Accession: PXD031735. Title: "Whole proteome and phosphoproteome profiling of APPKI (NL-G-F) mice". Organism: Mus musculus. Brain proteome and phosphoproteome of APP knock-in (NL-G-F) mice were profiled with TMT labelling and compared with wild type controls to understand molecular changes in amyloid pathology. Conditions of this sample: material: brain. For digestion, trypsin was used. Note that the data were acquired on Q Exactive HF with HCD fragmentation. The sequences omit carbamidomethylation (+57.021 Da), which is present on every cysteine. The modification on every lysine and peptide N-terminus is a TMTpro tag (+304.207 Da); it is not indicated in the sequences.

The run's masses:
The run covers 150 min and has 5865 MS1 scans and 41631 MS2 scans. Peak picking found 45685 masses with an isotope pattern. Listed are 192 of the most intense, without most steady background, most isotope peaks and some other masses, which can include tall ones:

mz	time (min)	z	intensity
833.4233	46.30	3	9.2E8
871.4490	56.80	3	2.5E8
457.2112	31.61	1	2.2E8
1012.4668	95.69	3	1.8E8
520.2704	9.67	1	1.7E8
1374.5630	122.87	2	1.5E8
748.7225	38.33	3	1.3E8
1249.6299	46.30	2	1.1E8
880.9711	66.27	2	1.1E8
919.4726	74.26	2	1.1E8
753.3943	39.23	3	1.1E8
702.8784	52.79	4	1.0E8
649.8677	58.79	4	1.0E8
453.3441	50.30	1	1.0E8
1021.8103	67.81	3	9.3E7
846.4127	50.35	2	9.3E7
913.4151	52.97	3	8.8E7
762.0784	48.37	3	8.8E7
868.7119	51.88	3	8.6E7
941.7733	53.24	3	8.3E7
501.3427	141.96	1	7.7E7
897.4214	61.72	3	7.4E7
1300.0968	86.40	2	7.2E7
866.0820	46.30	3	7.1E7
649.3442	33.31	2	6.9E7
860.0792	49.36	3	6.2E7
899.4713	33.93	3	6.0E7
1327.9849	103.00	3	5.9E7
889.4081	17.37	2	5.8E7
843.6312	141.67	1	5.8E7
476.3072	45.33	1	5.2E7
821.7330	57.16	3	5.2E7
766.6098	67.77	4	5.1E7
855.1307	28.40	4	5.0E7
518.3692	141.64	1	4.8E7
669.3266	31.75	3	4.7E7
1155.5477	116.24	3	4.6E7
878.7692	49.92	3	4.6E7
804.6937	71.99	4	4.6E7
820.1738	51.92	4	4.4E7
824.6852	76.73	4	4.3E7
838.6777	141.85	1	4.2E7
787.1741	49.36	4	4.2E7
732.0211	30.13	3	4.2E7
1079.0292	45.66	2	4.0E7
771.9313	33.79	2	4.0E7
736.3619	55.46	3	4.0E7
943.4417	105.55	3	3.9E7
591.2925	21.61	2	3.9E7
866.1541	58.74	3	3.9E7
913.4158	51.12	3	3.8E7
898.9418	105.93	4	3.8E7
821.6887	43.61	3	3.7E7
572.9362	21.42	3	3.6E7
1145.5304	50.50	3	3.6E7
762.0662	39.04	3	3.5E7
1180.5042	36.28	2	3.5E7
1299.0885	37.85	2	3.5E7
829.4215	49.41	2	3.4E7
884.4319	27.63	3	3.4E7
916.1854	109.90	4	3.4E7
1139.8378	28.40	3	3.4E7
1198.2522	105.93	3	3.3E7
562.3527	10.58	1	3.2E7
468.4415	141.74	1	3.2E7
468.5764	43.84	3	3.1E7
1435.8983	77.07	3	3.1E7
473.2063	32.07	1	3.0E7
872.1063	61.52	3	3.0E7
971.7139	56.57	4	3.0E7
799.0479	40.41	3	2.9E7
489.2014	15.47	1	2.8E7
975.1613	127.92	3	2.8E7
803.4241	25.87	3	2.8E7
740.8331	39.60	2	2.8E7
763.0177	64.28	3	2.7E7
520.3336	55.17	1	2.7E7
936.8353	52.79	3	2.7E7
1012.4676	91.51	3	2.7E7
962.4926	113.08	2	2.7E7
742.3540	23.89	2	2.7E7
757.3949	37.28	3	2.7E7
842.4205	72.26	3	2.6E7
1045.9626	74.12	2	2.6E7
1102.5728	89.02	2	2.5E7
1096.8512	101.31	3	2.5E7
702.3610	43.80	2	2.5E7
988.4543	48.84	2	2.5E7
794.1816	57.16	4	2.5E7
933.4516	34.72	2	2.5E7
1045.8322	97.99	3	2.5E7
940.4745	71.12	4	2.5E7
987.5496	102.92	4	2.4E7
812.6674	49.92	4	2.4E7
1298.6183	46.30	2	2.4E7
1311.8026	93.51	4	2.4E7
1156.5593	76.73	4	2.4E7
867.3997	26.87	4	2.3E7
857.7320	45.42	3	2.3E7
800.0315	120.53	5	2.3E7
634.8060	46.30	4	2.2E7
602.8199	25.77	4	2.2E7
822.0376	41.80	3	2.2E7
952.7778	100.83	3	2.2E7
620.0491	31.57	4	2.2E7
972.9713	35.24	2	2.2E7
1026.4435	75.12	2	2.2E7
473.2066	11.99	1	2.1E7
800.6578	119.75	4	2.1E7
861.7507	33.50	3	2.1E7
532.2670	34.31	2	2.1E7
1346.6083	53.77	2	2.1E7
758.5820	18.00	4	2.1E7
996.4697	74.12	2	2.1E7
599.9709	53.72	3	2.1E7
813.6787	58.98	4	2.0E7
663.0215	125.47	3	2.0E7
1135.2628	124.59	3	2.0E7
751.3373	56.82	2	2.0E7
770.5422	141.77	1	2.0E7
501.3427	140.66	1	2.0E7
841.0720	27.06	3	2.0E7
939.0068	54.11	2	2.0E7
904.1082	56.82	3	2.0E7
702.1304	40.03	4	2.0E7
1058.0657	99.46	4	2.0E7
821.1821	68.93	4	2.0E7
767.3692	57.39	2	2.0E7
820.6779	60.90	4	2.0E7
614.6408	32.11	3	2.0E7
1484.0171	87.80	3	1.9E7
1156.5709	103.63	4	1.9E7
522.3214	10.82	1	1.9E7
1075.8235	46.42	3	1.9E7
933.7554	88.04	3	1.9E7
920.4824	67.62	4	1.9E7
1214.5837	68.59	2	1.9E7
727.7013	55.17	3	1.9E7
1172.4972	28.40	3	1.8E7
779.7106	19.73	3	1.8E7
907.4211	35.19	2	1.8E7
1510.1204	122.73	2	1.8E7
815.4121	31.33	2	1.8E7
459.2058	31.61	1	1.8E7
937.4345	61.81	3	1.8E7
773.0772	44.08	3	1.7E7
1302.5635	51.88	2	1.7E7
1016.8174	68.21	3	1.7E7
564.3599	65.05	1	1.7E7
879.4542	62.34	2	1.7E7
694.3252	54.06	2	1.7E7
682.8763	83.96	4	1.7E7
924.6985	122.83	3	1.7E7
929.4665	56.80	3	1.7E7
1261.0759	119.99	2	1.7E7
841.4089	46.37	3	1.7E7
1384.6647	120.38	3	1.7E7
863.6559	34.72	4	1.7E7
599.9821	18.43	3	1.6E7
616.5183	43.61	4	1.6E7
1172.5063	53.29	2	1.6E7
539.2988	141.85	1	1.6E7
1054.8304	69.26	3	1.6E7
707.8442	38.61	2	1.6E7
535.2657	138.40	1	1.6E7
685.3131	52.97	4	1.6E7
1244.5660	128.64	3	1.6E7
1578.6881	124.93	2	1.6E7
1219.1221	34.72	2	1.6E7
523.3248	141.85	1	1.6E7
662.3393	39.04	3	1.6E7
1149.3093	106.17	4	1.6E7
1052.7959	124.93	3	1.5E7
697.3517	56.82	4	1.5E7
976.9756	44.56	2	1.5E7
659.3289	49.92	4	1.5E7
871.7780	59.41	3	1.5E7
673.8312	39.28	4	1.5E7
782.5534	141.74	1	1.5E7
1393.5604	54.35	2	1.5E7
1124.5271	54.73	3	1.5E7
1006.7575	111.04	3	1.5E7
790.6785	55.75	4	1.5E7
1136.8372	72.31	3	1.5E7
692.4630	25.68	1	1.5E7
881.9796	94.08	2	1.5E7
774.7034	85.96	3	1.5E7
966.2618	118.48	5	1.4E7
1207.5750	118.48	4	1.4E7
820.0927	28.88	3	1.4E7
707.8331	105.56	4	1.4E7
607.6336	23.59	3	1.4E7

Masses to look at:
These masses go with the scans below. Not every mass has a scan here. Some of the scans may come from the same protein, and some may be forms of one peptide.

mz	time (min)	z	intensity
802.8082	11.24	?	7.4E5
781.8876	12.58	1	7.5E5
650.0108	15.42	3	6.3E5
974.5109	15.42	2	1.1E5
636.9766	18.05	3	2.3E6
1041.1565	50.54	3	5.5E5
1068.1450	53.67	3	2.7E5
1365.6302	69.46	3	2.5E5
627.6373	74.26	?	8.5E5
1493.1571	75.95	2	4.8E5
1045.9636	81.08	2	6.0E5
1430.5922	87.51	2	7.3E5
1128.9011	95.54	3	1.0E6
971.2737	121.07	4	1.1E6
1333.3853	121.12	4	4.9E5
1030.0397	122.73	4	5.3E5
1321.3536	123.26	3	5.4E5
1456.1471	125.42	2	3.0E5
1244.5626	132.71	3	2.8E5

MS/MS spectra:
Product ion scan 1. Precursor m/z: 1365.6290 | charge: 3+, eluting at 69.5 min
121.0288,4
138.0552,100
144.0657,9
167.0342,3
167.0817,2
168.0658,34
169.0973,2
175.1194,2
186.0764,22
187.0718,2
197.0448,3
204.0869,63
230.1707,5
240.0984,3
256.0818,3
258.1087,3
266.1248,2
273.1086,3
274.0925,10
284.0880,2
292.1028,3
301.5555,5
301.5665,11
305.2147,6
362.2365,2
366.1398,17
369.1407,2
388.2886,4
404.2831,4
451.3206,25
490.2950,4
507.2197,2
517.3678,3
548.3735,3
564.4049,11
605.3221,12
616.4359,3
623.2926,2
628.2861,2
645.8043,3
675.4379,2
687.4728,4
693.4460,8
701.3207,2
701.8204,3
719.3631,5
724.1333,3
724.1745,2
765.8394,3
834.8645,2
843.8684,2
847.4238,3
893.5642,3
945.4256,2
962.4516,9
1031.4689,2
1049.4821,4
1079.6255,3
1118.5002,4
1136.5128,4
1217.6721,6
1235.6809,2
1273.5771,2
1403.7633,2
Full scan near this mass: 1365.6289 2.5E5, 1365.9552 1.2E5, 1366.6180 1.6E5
Shortlist:
1) GQDNQDSSHQESSLQQEAGEDSVSS(+79.97)GETVELK with an M+1 precursor | 0.25
2) GQDNQDSSHQESS(+79.97)LQQEAGEDSVSSGETVELK with an M+1 precursor | 0.25
3) GQDNQDSSHQES(+79.97)SLQQEAGEDSVSSGETVELK with an M+1 precursor | 0.20
4) GQDNQDSSHQESSLQQEAGEDSVS(+79.97)SGETVELK with an M+1 precursor | 0.20
These differ only in where the modification sits.
Marked peaks for the first candidate:
240.0984 → int. EAG-H2O
258.1087 → int. EAG
305.2147 → tag ion
362.2365 → b1
451.3206 → y1
490.2950 → b2
564.4049 → y2
605.3221 → b3
628.2861 → b9-H2O^2
675.4379 → y3-H2O
693.4460 → y3
701.3207 → b10^2
701.8204 → b10^2 iso1
719.3631 → b4
765.8394 → b11^2
843.8684 → b13-H2O^2
847.4238 → b5
893.5642 → y5
945.4256 → b6-NH3
962.4516 → b6
1031.4689 → b7-H2O
1049.4821 → b7
1079.6255 → y7
1118.5002 → b8-H2O
1136.5128 → b8
1235.6809 → y9-H3PO4
1273.5771 → b9

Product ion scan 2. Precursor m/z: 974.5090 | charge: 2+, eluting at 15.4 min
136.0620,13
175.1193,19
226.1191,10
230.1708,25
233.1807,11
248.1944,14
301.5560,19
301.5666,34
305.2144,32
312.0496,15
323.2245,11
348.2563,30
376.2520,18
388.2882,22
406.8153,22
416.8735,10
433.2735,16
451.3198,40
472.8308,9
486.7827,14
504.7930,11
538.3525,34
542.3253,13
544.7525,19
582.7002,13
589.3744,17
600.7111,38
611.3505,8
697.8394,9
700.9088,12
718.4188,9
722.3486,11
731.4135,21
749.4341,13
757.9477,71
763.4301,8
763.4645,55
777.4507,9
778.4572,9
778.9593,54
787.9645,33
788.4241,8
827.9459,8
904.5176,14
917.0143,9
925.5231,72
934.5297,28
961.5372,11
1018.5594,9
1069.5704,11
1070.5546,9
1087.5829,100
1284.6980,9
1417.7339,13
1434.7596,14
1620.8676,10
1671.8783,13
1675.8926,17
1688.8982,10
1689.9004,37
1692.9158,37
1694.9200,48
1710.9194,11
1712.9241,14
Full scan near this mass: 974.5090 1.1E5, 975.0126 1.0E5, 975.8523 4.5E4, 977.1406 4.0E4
Shortlist:
1) QRESVGGS(+79.97)PQSK | 0.99
Marked peaks:
305.2144 → tag ion
433.2735 → b1
451.3198 → y1
538.3525 → y2
589.3744 → b2
718.4188 → b3
763.4645 → y4
788.4241 → b4-NH3
904.5176 → b5
925.5231 → prec-H3PO4^2
961.5372 → b6
1018.5594 → b7
1087.5829 → b8-H3PO4

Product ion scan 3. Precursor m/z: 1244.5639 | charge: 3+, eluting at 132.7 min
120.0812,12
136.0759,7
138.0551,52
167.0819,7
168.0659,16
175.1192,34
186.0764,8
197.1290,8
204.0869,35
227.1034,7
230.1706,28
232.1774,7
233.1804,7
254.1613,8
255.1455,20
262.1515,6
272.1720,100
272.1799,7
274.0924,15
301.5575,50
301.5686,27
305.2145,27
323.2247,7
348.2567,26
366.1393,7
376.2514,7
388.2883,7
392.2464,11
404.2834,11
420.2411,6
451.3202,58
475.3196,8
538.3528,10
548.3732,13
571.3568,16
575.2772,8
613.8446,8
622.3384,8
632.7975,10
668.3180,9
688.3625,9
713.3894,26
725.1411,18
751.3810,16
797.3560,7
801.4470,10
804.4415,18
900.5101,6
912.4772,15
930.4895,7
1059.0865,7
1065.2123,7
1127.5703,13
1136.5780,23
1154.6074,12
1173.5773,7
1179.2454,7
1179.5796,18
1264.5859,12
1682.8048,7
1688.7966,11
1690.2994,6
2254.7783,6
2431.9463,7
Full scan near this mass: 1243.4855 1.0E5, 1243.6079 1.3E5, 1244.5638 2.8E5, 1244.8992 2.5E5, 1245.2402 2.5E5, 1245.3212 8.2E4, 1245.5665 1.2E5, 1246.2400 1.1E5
Shortlist:
1) STEES(+79.97)LSEDAFTESELS(+79.97)PIREELLSSEPR | 0.65
2) STEESLS(+79.97)EDAFTESELS(+79.97)PIREELLSSEPR | 0.25
These differ only in where the modification sits.
Marked peaks for the first candidate:
120.0812 → immonium F
175.1192 → y1
254.1613 → y2-H2O
255.1455 → y2-NH3
272.1720 → y2
305.2145 → tag ion
392.2464 → b1
575.2772 → y5
622.3384 → b3
688.3625 → y6
713.3894 → y12^2
751.3810 → b4
801.4470 → y7
804.4415 → y14-H3PO4^2
912.4772 → y8-H2O
930.4895 → y8
1136.5780 → y20-H3PO4^2
1264.5859 → b9-H3PO4

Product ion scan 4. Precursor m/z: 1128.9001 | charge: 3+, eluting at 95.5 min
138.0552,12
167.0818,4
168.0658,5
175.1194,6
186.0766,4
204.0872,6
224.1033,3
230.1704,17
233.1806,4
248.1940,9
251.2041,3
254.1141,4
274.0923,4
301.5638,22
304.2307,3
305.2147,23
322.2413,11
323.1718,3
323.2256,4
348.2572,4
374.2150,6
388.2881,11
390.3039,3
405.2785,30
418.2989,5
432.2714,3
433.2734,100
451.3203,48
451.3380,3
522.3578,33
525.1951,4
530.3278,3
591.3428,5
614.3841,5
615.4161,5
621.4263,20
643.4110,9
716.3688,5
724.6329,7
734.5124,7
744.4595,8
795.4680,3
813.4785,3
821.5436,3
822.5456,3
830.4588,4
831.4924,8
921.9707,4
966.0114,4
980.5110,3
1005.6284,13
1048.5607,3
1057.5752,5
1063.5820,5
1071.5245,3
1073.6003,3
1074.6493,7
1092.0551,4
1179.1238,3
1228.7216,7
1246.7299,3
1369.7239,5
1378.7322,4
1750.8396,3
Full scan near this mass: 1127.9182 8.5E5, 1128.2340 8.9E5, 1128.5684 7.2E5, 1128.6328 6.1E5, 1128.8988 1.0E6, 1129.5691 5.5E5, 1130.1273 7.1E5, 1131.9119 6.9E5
Shortlist:
1) QPLTSPGS(+79.97)VSSSRDSSVPGS(+79.97)PSSIVAK with an M+2 precursor | 0.15
2) QPLTSPGSVSSSRDSS(+79.97)VPGS(+79.97)PSSIVAK with an M+2 precursor | 0.10
3) QPLTSPGSVSSSRDS(+79.97)SVPGS(+79.97)PSSIVAK with an M+2 precursor | 0.10
4) QPLTSPGSVS(+79.97)SSRDSSVPGS(+79.97)PSSIVAK with an M+2 precursor | 0.10
These differ only in where the modification sits.
Marked peaks for the first candidate:
305.2147 → tag ion
405.2785 → a1
433.2734 → b1
451.3203 → y1
522.3578 → y2
530.3278 → b2
615.4161 → a3
621.4263 → y3
643.4110 → b3
734.5124 → y4
744.4595 → b4
813.4785 → b5-H2O
821.5436 → y5
822.5456 → y5 iso1
831.4924 → b5
1005.6284 → y7
1074.6493 → y8-H3PO4
1228.7216 → y10-H3PO4

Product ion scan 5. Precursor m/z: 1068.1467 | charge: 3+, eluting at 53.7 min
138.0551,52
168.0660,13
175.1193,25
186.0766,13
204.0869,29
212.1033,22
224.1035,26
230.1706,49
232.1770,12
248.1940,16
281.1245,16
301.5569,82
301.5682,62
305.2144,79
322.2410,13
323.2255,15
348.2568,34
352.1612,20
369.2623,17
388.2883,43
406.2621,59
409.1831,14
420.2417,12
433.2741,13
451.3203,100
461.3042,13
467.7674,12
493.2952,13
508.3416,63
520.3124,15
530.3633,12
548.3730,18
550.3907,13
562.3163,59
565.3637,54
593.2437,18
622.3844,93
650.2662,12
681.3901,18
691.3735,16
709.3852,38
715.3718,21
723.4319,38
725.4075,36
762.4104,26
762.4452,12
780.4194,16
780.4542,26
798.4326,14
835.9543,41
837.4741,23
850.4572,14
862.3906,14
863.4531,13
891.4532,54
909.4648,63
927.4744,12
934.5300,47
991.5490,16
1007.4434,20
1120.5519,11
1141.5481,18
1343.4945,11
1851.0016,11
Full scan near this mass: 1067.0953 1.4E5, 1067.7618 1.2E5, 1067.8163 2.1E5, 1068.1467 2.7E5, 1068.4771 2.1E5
Shortlist:
1) TSS(+79.97)FAEPGGGGGGGGGGPGGSAS(+79.97)GPGGTGGGK with an M+1 precursor | 0.50
2) TSS(+79.97)FAEPGGGGGGGGGGPGGS(+79.97)ASGPGGTGGGK with an M+1 precursor | 0.45
These differ only in where the modification sits.
Marked peaks for the first candidate:
212.1033 → int. PGG
305.2144 → tag ion
406.2621 → b1
451.3203 → y1
467.7674 → y8^2
493.2952 → b2
508.3416 → y2
562.3163 → b3-H3PO4
565.3637 → y3
622.3844 → y4
709.3852 → b4-H3PO4
715.3718 → y15-H3PO4^2
723.4319 → y5
762.4452 → y6-H2O
780.4194 → b5-H3PO4
780.4542 → y6
837.4741 → y7
909.4648 → b6-H3PO4
934.5300 → y8
991.5490 → y9
1007.4434 → b6
1120.5519 → b9-H3PO4

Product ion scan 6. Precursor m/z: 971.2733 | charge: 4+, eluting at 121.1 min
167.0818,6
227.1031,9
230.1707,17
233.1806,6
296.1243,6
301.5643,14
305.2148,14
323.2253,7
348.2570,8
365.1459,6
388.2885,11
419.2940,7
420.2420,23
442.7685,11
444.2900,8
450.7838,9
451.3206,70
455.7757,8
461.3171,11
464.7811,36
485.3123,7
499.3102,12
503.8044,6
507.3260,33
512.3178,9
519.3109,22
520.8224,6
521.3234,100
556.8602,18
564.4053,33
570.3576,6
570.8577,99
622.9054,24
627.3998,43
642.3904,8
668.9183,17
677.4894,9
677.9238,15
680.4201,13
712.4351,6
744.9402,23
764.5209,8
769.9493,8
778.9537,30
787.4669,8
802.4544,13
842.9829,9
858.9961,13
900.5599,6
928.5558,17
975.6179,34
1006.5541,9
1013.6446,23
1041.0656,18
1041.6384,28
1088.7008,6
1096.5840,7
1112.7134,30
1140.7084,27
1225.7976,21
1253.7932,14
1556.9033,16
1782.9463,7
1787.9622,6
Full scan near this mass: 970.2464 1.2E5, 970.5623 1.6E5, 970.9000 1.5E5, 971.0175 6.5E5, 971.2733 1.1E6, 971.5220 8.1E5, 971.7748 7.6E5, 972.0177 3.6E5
Shortlist:
1) RPTPATLVLTSDQSS(+79.97)PEIDEDRIPNSLLK with an M+1 precursor | 0.90
2) RPTPATLVLTSDQS(+79.97)SPEIDEDRIPNSLLK with an M+1 precursor | 0.05
These differ only in where the modification sits.
Marked peaks for the first candidate:
227.1031 → int. PE
305.2148 → tag ion
451.3206 → y1
455.7757 → b6-H2O^2
461.3171 → b1
464.7811 → b6^2
512.3178 → b7-H2O^2
521.3234 → b7^2
564.4053 → y2
570.8577 → b8^2
622.9054 → y8^2
627.3998 → b9^2
642.3904 → b3-NH3
668.9183 → b10-H2O^2
677.4894 → y3
677.9238 → b10^2
680.4201 → y9^2
712.4351 → b11-H2O^2
744.9402 → y10^2
764.5209 → y4
769.9493 → b12-H2O^2
778.9537 → b12^2
802.4544 → y11^2
842.9829 → b13^2
858.9961 → y12^2
900.5599 → a6
928.5558 → b6
975.6179 → y6
1006.5541 → y15-H3PO4^2
1013.6446 → a7
1041.6384 → b7
1088.7008 → y7
1112.7134 → a8
1140.7084 → b8
1225.7976 → a9
1253.7932 → b9
1556.9033 → b12

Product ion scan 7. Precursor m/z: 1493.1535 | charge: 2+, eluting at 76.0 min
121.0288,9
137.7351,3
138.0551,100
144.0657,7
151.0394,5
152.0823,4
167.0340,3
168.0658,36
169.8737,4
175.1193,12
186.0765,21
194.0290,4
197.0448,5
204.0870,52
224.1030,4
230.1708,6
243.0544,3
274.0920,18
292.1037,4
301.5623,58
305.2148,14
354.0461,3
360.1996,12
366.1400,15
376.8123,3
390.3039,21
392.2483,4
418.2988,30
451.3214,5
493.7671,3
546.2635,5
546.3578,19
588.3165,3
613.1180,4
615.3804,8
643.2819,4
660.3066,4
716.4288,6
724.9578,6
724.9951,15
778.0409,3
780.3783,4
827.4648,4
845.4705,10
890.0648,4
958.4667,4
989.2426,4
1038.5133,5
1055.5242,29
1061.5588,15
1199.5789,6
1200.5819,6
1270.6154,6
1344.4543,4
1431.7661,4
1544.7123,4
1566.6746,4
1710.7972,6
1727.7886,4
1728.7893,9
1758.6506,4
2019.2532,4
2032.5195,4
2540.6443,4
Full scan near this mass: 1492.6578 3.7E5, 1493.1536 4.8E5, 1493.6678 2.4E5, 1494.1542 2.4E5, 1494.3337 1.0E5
Shortlist:
1) LQS(+79.97)TEFS(+79.97)PSGSEAGSPGLQNGEGQR with an M+1 precursor | 0.75
2) LQST(+79.97)EFS(+79.97)PSGSEAGSPGLQNGEGQR with an M+1 precursor | 0.20
These differ only in where the modification sits.
Marked peaks for the first candidate:
175.1193 → y1
305.2148 → tag ion
360.1996 → y3
390.3039 → a1
418.2988 → b1
546.2635 → y5
546.3578 → b2
615.3804 → b3-H3PO4
643.2819 → y6-NH3
660.3066 → y6
716.4288 → b4-H3PO4
845.4705 → b5-H3PO4
958.4667 → y9
1055.5242 → y10
1199.5789 → y12
1200.5819 → y12 iso1
1270.6154 → y13
1727.7886 → y18
1728.7893 → y18 iso1

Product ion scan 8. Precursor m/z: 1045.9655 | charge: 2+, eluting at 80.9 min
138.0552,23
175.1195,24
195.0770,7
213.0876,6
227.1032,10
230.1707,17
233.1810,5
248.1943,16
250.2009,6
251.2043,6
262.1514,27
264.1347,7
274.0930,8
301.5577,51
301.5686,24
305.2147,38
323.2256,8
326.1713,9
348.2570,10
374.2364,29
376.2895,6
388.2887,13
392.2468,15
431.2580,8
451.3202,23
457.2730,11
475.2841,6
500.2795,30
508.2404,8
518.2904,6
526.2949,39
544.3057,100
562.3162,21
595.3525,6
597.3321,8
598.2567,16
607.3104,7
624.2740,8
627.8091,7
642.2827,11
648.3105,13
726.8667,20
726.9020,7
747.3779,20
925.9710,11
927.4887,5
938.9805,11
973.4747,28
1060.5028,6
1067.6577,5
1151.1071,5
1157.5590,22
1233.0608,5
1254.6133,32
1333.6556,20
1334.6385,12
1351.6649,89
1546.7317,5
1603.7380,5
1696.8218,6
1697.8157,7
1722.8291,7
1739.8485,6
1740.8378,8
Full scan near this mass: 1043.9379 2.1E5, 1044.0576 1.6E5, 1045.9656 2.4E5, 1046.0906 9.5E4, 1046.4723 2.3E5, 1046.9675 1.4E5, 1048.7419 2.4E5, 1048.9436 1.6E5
Shortlist:
1) ST(+79.97)S(+79.97)PPPSPEVWAESR | 0.65
2) S(+79.97)TS(+79.97)PPPSPEVWAESR | 0.35
These differ only in where the modification sits.
Marked peaks for the first candidate:
175.1195 → y1
262.1514 → y2
305.2147 → tag ion
326.1713 → int. PEV
392.2468 → b1
475.2841 → b2-H3PO4
508.2404 → int. PPSPE
607.3104 → int. PPSPEV
627.8091 → y11^2
642.2827 → b3-H3PO4
648.3105 → y5
747.3779 → y6
973.4747 → y8
1060.5028 → y9
1157.5590 → y10
1254.6133 → y11
1333.6556 → y12-H2O
1334.6385 → y12-NH3
1351.6649 → y12

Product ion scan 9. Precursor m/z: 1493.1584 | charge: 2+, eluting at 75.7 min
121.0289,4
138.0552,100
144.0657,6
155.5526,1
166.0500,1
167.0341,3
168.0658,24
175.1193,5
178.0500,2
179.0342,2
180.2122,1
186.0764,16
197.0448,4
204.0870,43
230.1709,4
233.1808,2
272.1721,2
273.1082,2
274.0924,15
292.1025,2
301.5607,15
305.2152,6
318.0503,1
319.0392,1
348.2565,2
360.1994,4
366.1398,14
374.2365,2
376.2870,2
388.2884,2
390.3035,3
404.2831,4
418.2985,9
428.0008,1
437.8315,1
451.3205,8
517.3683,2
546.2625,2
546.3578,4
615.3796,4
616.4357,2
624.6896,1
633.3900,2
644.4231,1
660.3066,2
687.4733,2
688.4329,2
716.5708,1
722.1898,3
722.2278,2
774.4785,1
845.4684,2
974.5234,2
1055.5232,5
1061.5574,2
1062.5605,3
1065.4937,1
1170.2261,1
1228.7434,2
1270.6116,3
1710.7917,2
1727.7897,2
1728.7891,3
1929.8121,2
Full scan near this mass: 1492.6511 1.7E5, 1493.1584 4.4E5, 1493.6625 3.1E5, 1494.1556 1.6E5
Shortlist:
1) LQST(+79.97)EFS(+79.97)PSGSEAGSPGLQNGEGQR with an M+1 precursor | 0.50
2) LQS(+79.97)TEFS(+79.97)PSGSEAGSPGLQNGEGQR with an M+1 precursor | 0.30
These differ only in where the modification sits.
Marked peaks for the first candidate:
175.1193 → y1
305.2152 → tag ion
360.1994 → y3
390.3035 → a1
418.2985 → b1
546.2625 → y5
546.3578 → b2
615.3796 → b3-H2O
633.3900 → b3
660.3066 → y6
845.4684 → b5-H3PO4
1055.5232 → y10
1270.6116 → y13
1727.7897 → y18
1728.7891 → y18 iso1

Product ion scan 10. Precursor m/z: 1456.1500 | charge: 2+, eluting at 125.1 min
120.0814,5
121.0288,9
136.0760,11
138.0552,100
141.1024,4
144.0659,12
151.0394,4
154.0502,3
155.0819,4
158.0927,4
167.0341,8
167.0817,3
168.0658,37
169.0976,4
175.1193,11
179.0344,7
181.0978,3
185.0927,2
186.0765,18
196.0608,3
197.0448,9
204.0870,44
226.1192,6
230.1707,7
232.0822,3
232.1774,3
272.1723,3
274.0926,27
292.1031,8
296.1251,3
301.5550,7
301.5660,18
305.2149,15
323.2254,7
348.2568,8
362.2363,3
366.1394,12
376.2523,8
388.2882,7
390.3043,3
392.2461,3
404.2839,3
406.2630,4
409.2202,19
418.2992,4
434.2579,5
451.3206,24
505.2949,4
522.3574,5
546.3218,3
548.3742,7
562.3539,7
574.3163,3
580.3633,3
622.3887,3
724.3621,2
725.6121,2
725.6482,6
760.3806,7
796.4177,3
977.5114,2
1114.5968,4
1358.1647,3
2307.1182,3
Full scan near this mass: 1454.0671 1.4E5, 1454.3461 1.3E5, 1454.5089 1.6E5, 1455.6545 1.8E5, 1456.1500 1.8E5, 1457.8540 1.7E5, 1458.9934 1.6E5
Shortlist:
1) AES(+79.97)ADSLGS(+79.97)EDRDLLYSIDAYR with an M+1 precursor | 0.35
2) AES(+79.97)ADS(+79.97)LGSEDRDLLYSIDAYR with an M+1 precursor | 0.25
3) AES(+79.97)ADSLGSEDRDLLYS(+79.97)IDAYR with an M+1 precursor | 0.10
4) AES(+79.97)ADSLGSEDRDLLY(+79.97)SIDAYR with an M+1 precursor | 0.05
These differ only in where the modification sits.
Marked peaks for the first candidate:
136.0760 → immonium Y
158.0927 → y1-NH3
175.1193 → y1
305.2149 → tag ion
348.2568 → a1
376.2523 → b1
409.2202 → y3
505.2949 → b2
574.3163 → b3-H3PO4
724.3621 → y6
760.3806 → b5-H3PO4

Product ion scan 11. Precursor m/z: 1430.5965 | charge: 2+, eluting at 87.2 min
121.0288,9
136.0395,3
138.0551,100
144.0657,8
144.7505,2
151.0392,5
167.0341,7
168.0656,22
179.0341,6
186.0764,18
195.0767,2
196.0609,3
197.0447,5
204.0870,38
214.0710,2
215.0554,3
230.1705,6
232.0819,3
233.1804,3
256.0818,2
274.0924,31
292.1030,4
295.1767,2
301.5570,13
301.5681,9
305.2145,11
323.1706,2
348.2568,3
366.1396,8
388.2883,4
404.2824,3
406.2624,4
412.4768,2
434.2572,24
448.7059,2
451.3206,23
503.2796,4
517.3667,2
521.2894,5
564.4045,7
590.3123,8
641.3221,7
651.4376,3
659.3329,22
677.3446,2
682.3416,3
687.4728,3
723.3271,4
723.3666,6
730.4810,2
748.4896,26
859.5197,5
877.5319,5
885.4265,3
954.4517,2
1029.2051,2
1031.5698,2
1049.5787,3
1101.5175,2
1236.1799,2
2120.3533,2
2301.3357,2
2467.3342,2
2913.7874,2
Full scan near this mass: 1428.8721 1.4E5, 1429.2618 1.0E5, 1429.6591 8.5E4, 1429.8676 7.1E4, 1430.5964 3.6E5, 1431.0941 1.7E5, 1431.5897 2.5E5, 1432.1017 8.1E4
Shortlist:
1) ESSS(+79.97)PES(+79.97)FGT(+79.97)EEGDEPSLK | 0.45
2) ESS(+79.97)SPES(+79.97)FGT(+79.97)EEGDEPSLK | 0.25
3) ESS(+79.97)S(+79.97)PESFGT(+79.97)EEGDEPSLK | 0.10
4) ESS(+79.97)S(+79.97)PES(+79.97)FGTEEGDEPSLK | 0.05
These differ only in where the modification sits.
Marked peaks for the first candidate:
305.2145 → tag ion
406.2624 → a1
434.2572 → b1
451.3206 → y1
503.2796 → b2-H2O
521.2894 → b2
564.4045 → y2
590.3123 → b3-H2O
651.4376 → y3
677.3446 → b4-H3PO4
730.4810 → y4-H2O
748.4896 → y4
859.5197 → y5-H2O
877.5319 → y5
1031.5698 → y7-H2O
1049.5787 → y7

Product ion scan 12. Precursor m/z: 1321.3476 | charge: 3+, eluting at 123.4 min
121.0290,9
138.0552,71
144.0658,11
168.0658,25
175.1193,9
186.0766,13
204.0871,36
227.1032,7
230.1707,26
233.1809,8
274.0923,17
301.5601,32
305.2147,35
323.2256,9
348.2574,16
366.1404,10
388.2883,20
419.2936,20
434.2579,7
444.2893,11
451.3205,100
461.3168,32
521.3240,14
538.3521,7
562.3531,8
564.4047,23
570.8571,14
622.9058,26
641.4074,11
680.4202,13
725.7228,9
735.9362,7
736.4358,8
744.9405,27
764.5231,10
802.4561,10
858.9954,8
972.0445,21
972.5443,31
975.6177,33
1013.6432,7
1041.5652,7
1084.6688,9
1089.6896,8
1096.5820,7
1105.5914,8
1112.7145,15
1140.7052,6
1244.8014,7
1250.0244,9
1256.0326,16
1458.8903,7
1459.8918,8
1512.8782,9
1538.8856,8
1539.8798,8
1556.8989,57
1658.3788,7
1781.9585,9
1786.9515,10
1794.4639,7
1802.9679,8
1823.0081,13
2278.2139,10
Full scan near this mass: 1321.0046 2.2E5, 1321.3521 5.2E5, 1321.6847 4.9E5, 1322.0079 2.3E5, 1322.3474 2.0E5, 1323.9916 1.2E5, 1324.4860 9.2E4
Shortlist:
1) RPTPATLVLTSDQS(+79.97)S(+79.97)PEIDEDRIPNSLLK with an M+1 precursor | 0.95
Marked peaks:
227.1032 → int. PE
305.2147 → tag ion
451.3205 → y1
461.3168 → b1
521.3240 → b7^2
564.4047 → y2
570.8571 → b8^2
622.9058 → y8^2
641.4074 → b3-H2O
680.4202 → y9^2
735.9362 → y10-H2O^2
736.4358 → y10-H2O^2 iso1
744.9405 → y10^2
764.5231 → y4
802.4561 → y11^2
858.9954 → y12^2
972.0445 → y14^2
972.5443 → y14^2 iso1
975.6177 → y6
1112.7145 → a8
1140.7052 → b8
1244.8014 → y8
1538.8856 → b12-H2O
1539.8798 → b12-NH3
1556.8989 → b12

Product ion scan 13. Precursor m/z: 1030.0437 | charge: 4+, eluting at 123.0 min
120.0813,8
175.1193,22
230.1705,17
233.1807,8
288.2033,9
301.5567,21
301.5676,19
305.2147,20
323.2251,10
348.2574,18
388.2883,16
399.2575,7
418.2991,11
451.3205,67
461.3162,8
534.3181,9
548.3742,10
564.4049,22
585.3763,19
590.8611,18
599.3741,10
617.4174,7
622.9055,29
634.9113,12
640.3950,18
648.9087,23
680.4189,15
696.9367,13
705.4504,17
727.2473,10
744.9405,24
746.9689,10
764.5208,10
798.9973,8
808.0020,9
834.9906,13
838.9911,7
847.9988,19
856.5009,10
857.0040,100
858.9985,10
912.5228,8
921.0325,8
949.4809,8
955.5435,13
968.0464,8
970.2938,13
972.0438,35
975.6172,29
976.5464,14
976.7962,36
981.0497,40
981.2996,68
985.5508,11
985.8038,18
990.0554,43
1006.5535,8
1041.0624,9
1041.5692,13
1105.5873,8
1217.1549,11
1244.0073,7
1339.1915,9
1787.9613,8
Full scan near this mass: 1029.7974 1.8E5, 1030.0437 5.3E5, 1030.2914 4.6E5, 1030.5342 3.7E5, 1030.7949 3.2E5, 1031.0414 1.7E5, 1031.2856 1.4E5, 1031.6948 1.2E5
Shortlist:
1) RRPTPATLVLTSDQS(+79.97)S(+79.97)PEIDEDRIPNSLLK | 0.85
2) RRPTPATLVLT(+79.97)SDQSS(+79.97)PEIDEDRIPNSLLK | 0.05
These differ only in where the modification sits.
Marked peaks for the first candidate:
305.2147 → tag ion
399.2575 → b4-H2O^2
451.3205 → y1
461.3162 → b1
534.3181 → b7-NH3^2
564.4049 → y2
590.8611 → b8-NH3^2
599.3741 → b8^2
617.4174 → b2
622.9055 → y8^2
640.3950 → b9-NH3^2
648.9087 → b9^2
680.4189 → y9^2
696.9367 → b10-NH3^2
705.4504 → b10^2
744.9405 → y10^2
746.9689 → b11-H2O^2
764.5208 → y4
847.9988 → b13-H2O^2
857.0040 → b13^2
858.9985 → y12^2
912.5228 → b14-NH3^2
921.0325 → b14^2
955.5435 → b15-H3PO4^2
972.0438 → y14^2
975.6172 → y6
1006.5535 → y15-H3PO4^2

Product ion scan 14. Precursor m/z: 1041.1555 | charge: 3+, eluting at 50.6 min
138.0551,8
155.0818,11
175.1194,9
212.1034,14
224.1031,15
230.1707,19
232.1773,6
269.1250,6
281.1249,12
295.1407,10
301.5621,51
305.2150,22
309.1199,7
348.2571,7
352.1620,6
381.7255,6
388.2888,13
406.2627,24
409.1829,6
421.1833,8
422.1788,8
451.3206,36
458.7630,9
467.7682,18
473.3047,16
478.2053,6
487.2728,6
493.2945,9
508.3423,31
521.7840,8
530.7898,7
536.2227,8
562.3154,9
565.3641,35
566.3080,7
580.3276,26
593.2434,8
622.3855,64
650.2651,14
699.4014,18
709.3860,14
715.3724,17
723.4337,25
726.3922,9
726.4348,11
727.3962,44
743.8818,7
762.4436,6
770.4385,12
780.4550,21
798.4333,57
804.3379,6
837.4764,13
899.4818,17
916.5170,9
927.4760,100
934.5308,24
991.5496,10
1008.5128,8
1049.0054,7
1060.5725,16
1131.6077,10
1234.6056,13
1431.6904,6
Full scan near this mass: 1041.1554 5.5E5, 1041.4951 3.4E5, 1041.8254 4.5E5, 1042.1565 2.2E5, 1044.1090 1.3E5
Shortlist:
1) TSSFAEPGGGGGGGGGGPGGSAS(+79.97)GPGGTGGGK | 0.99
Marked peaks:
155.0818 → int. PG
212.1034 → int. PGG
269.1250 → int. PGGG
305.2150 → tag ion
381.7255 → y6-H2O^2
406.2627 → b1
451.3206 → y1
458.7630 → y8-H2O^2
467.7682 → y8^2
487.2728 → y9-H2O^2
493.2945 → b2
508.3423 → y2
530.7898 → y10-H3PO4^2
562.3154 → b3-H2O
565.3641 → y3
566.3080 → y11-H3PO4^2
580.3276 → b3
622.3855 → y4
699.4014 → a4
709.3860 → b4-H2O
715.3724 → y15-H3PO4^2
723.4337 → y5
727.3962 → b4
743.8818 → y16-H3PO4^2
762.4436 → y6-H2O
770.4385 → a5
780.4550 → y6
798.4333 → b5
837.4764 → y7
899.4818 → a6
916.5170 → y8-H2O
927.4760 → b6
934.5308 → y8
991.5496 → y9
1049.0054 → y26-H3PO4^2
1060.5725 → y10-H3PO4
1131.6077 → y11-H3PO4
1234.6056 → b11-H2O

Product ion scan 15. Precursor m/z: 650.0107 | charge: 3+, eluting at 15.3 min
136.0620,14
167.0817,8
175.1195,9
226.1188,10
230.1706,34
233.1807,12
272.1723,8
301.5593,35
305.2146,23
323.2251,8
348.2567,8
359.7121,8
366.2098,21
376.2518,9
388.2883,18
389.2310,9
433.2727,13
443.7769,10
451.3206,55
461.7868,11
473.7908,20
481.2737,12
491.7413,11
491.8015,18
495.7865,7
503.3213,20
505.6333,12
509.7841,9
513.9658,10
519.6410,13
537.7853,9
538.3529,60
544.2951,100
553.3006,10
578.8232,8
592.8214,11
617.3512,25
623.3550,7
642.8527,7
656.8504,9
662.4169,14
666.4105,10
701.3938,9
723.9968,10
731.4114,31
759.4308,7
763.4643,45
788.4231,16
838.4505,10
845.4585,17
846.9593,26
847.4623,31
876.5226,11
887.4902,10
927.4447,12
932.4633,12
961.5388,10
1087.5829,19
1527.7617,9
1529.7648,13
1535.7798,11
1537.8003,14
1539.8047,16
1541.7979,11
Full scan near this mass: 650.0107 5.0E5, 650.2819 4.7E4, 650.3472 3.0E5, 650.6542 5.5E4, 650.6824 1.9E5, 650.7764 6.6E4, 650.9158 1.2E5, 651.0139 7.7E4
The same neutral mass as scan 2, at another charge and at about the same time. Shared peaks include that scan's b1, b6, y1, y2 and y4.
Shortlist:
1) QRESVGGS(+79.97)PQSK | 0.99
Marked peaks:
305.2146 → tag ion
359.7121 → b3^2
433.2727 → b1
451.3206 → y1
481.2737 → b6^2
509.7841 → b7^2
538.3529 → y2
544.2951 → b8-H3PO4^2
592.8214 → b9-H3PO4^2
617.3512 → prec-H3PO4^3
656.8504 → b10-H3PO4^2
666.4105 → y3
701.3938 → b3-NH3
763.4643 → y4
788.4231 → b4-NH3
887.4902 → b5-NH3
961.5388 → b6
1087.5829 → b8-H3PO4

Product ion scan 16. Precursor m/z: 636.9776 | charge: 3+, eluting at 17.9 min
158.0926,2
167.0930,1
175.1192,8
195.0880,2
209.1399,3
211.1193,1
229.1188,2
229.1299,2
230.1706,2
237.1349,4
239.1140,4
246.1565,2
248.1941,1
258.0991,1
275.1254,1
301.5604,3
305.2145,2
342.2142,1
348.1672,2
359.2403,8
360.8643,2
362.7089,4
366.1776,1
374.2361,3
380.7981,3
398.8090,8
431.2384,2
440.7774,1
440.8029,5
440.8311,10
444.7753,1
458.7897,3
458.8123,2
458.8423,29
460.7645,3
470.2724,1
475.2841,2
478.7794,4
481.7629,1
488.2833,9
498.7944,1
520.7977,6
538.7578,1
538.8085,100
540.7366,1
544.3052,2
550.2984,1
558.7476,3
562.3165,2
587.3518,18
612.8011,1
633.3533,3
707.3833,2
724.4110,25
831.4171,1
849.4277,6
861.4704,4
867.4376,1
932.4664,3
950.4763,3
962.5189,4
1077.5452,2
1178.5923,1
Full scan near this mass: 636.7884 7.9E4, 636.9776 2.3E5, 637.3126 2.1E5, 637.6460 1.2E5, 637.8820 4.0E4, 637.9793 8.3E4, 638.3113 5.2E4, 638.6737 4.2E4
Shortlist:
1) S(+79.97)TSATDTHHVELAR | 0.70
2) ST(+79.97)SATDTHHVELAR | 0.15
3) STS(+79.97)ATDTHHVELAR | 0.10
These differ only in where the modification sits.
Marked peaks for the first candidate:
158.0926 → y1-NH3
175.1192 → y1
229.1299 → y2-NH3
246.1565 → y2
305.2145 → tag ion
342.2142 → y3-NH3
348.1672 → int. HVE-H2O
359.2403 → y3
362.7089 → y6^2
366.1776 → int. HVE
431.2384 → y7^2
470.2724 → y4-H2O
475.2841 → b2-H3PO4
481.7629 → y8^2
488.2833 → y4
562.3165 → b3-H3PO4
587.3518 → y5
612.8011 → b9-H3PO4^2
633.3533 → b4-H3PO4
707.3833 → y6-NH3
724.4110 → y6
849.4277 → b6-H3PO4
861.4704 → y7
950.4763 → b7-H3PO4
962.5189 → y8
1077.5452 → y9
1178.5923 → y10

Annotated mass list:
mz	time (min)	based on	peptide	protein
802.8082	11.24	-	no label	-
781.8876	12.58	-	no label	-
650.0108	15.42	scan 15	QRESVGGS(+79.97)PQSK	Dmtn
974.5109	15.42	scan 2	QRESVGGS(+79.97)PQSK	Dmtn
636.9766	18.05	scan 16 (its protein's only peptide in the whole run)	S(+79.97)TSATDTHHVELAR (site uncertain)	Bckdk (rests on one peptide)
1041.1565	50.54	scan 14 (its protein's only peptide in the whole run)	TSSFAEPGGGGGGGGGGPGGSAS(+79.97)GPGGTGGGK	Gsk3a (rests on one peptide)
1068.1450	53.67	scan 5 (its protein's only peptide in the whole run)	TSS(+79.97)FAEPGGGGGGGGGGPGGSAS(+79.97)GPGGTGGGK with an M+1 precursor (site uncertain)	Gsk3a (rests on one peptide)
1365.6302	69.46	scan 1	GQDNQDSSHQESSLQQEAGEDSVSS(+79.97)GETVELK with an M+1 precursor (site uncertain)	Oxr1
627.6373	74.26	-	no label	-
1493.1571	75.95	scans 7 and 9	LQS(+79.97)TEFS(+79.97)PSGSEAGSPGLQNGEGQR with an M+1 precursor (site uncertain)	Dmtn
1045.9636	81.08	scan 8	ST(+79.97)S(+79.97)PPPSPEVWAESR (site uncertain)	Dmtn
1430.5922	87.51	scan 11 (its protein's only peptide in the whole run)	ESSS(+79.97)PES(+79.97)FGT(+79.97)EEGDEPSLK (site uncertain)	Mgrn1 (rests on one peptide)
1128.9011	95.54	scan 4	QPLTSPGS(+79.97)VSSSRDSSVPGS(+79.97)PSSIVAK with an M+2 precursor (only a guess)	Dmtn, if the peptide is right
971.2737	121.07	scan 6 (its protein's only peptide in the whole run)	RPTPATLVLTSDQSS(+79.97)PEIDEDRIPNSLLK with an M+1 precursor (site uncertain)	Ppp1r1a (rests on one peptide)
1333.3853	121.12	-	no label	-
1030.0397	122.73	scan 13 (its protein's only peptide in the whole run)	RRPTPATLVLTSDQS(+79.97)S(+79.97)PEIDEDRIPNSLLK (site uncertain)	Ppp1r1a (rests on one peptide)
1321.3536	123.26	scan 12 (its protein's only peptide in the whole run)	RPTPATLVLTSDQS(+79.97)S(+79.97)PEIDEDRIPNSLLK with an M+1 precursor	Ppp1r1a (rests on one peptide)
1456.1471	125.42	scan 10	AES(+79.97)ADSLGS(+79.97)EDRDLLYSIDAYR with an M+1 precursor (only a guess)	Anln, if the peptide is right
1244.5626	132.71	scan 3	STEES(+79.97)LSEDAFTESELS(+79.97)PIREELLSSEPR (site uncertain)	Oxr1

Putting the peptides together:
- Scans 1 and 3: 2 peptides of Oxidation resistance protein 1 (Oxr1, Q4KMM3). These scans cover residues 330-358 and 439-470 of its 866 residues.
- Scans 2, 7, 8 and 15: 3 peptides of Dematin (Dmtn, Q9WV69). These scans cover residues 90-104, 149-160 and 301-325 of its 405 residues. Scans 4 and 9 may belong here too.
- Scans 6, 12 and 13: 2 peptides of Protein phosphatase 1 regulatory subunit 1A (Ppp1r1a, Q9ERT9). These scans cover residues 32-61 of its 171 residues.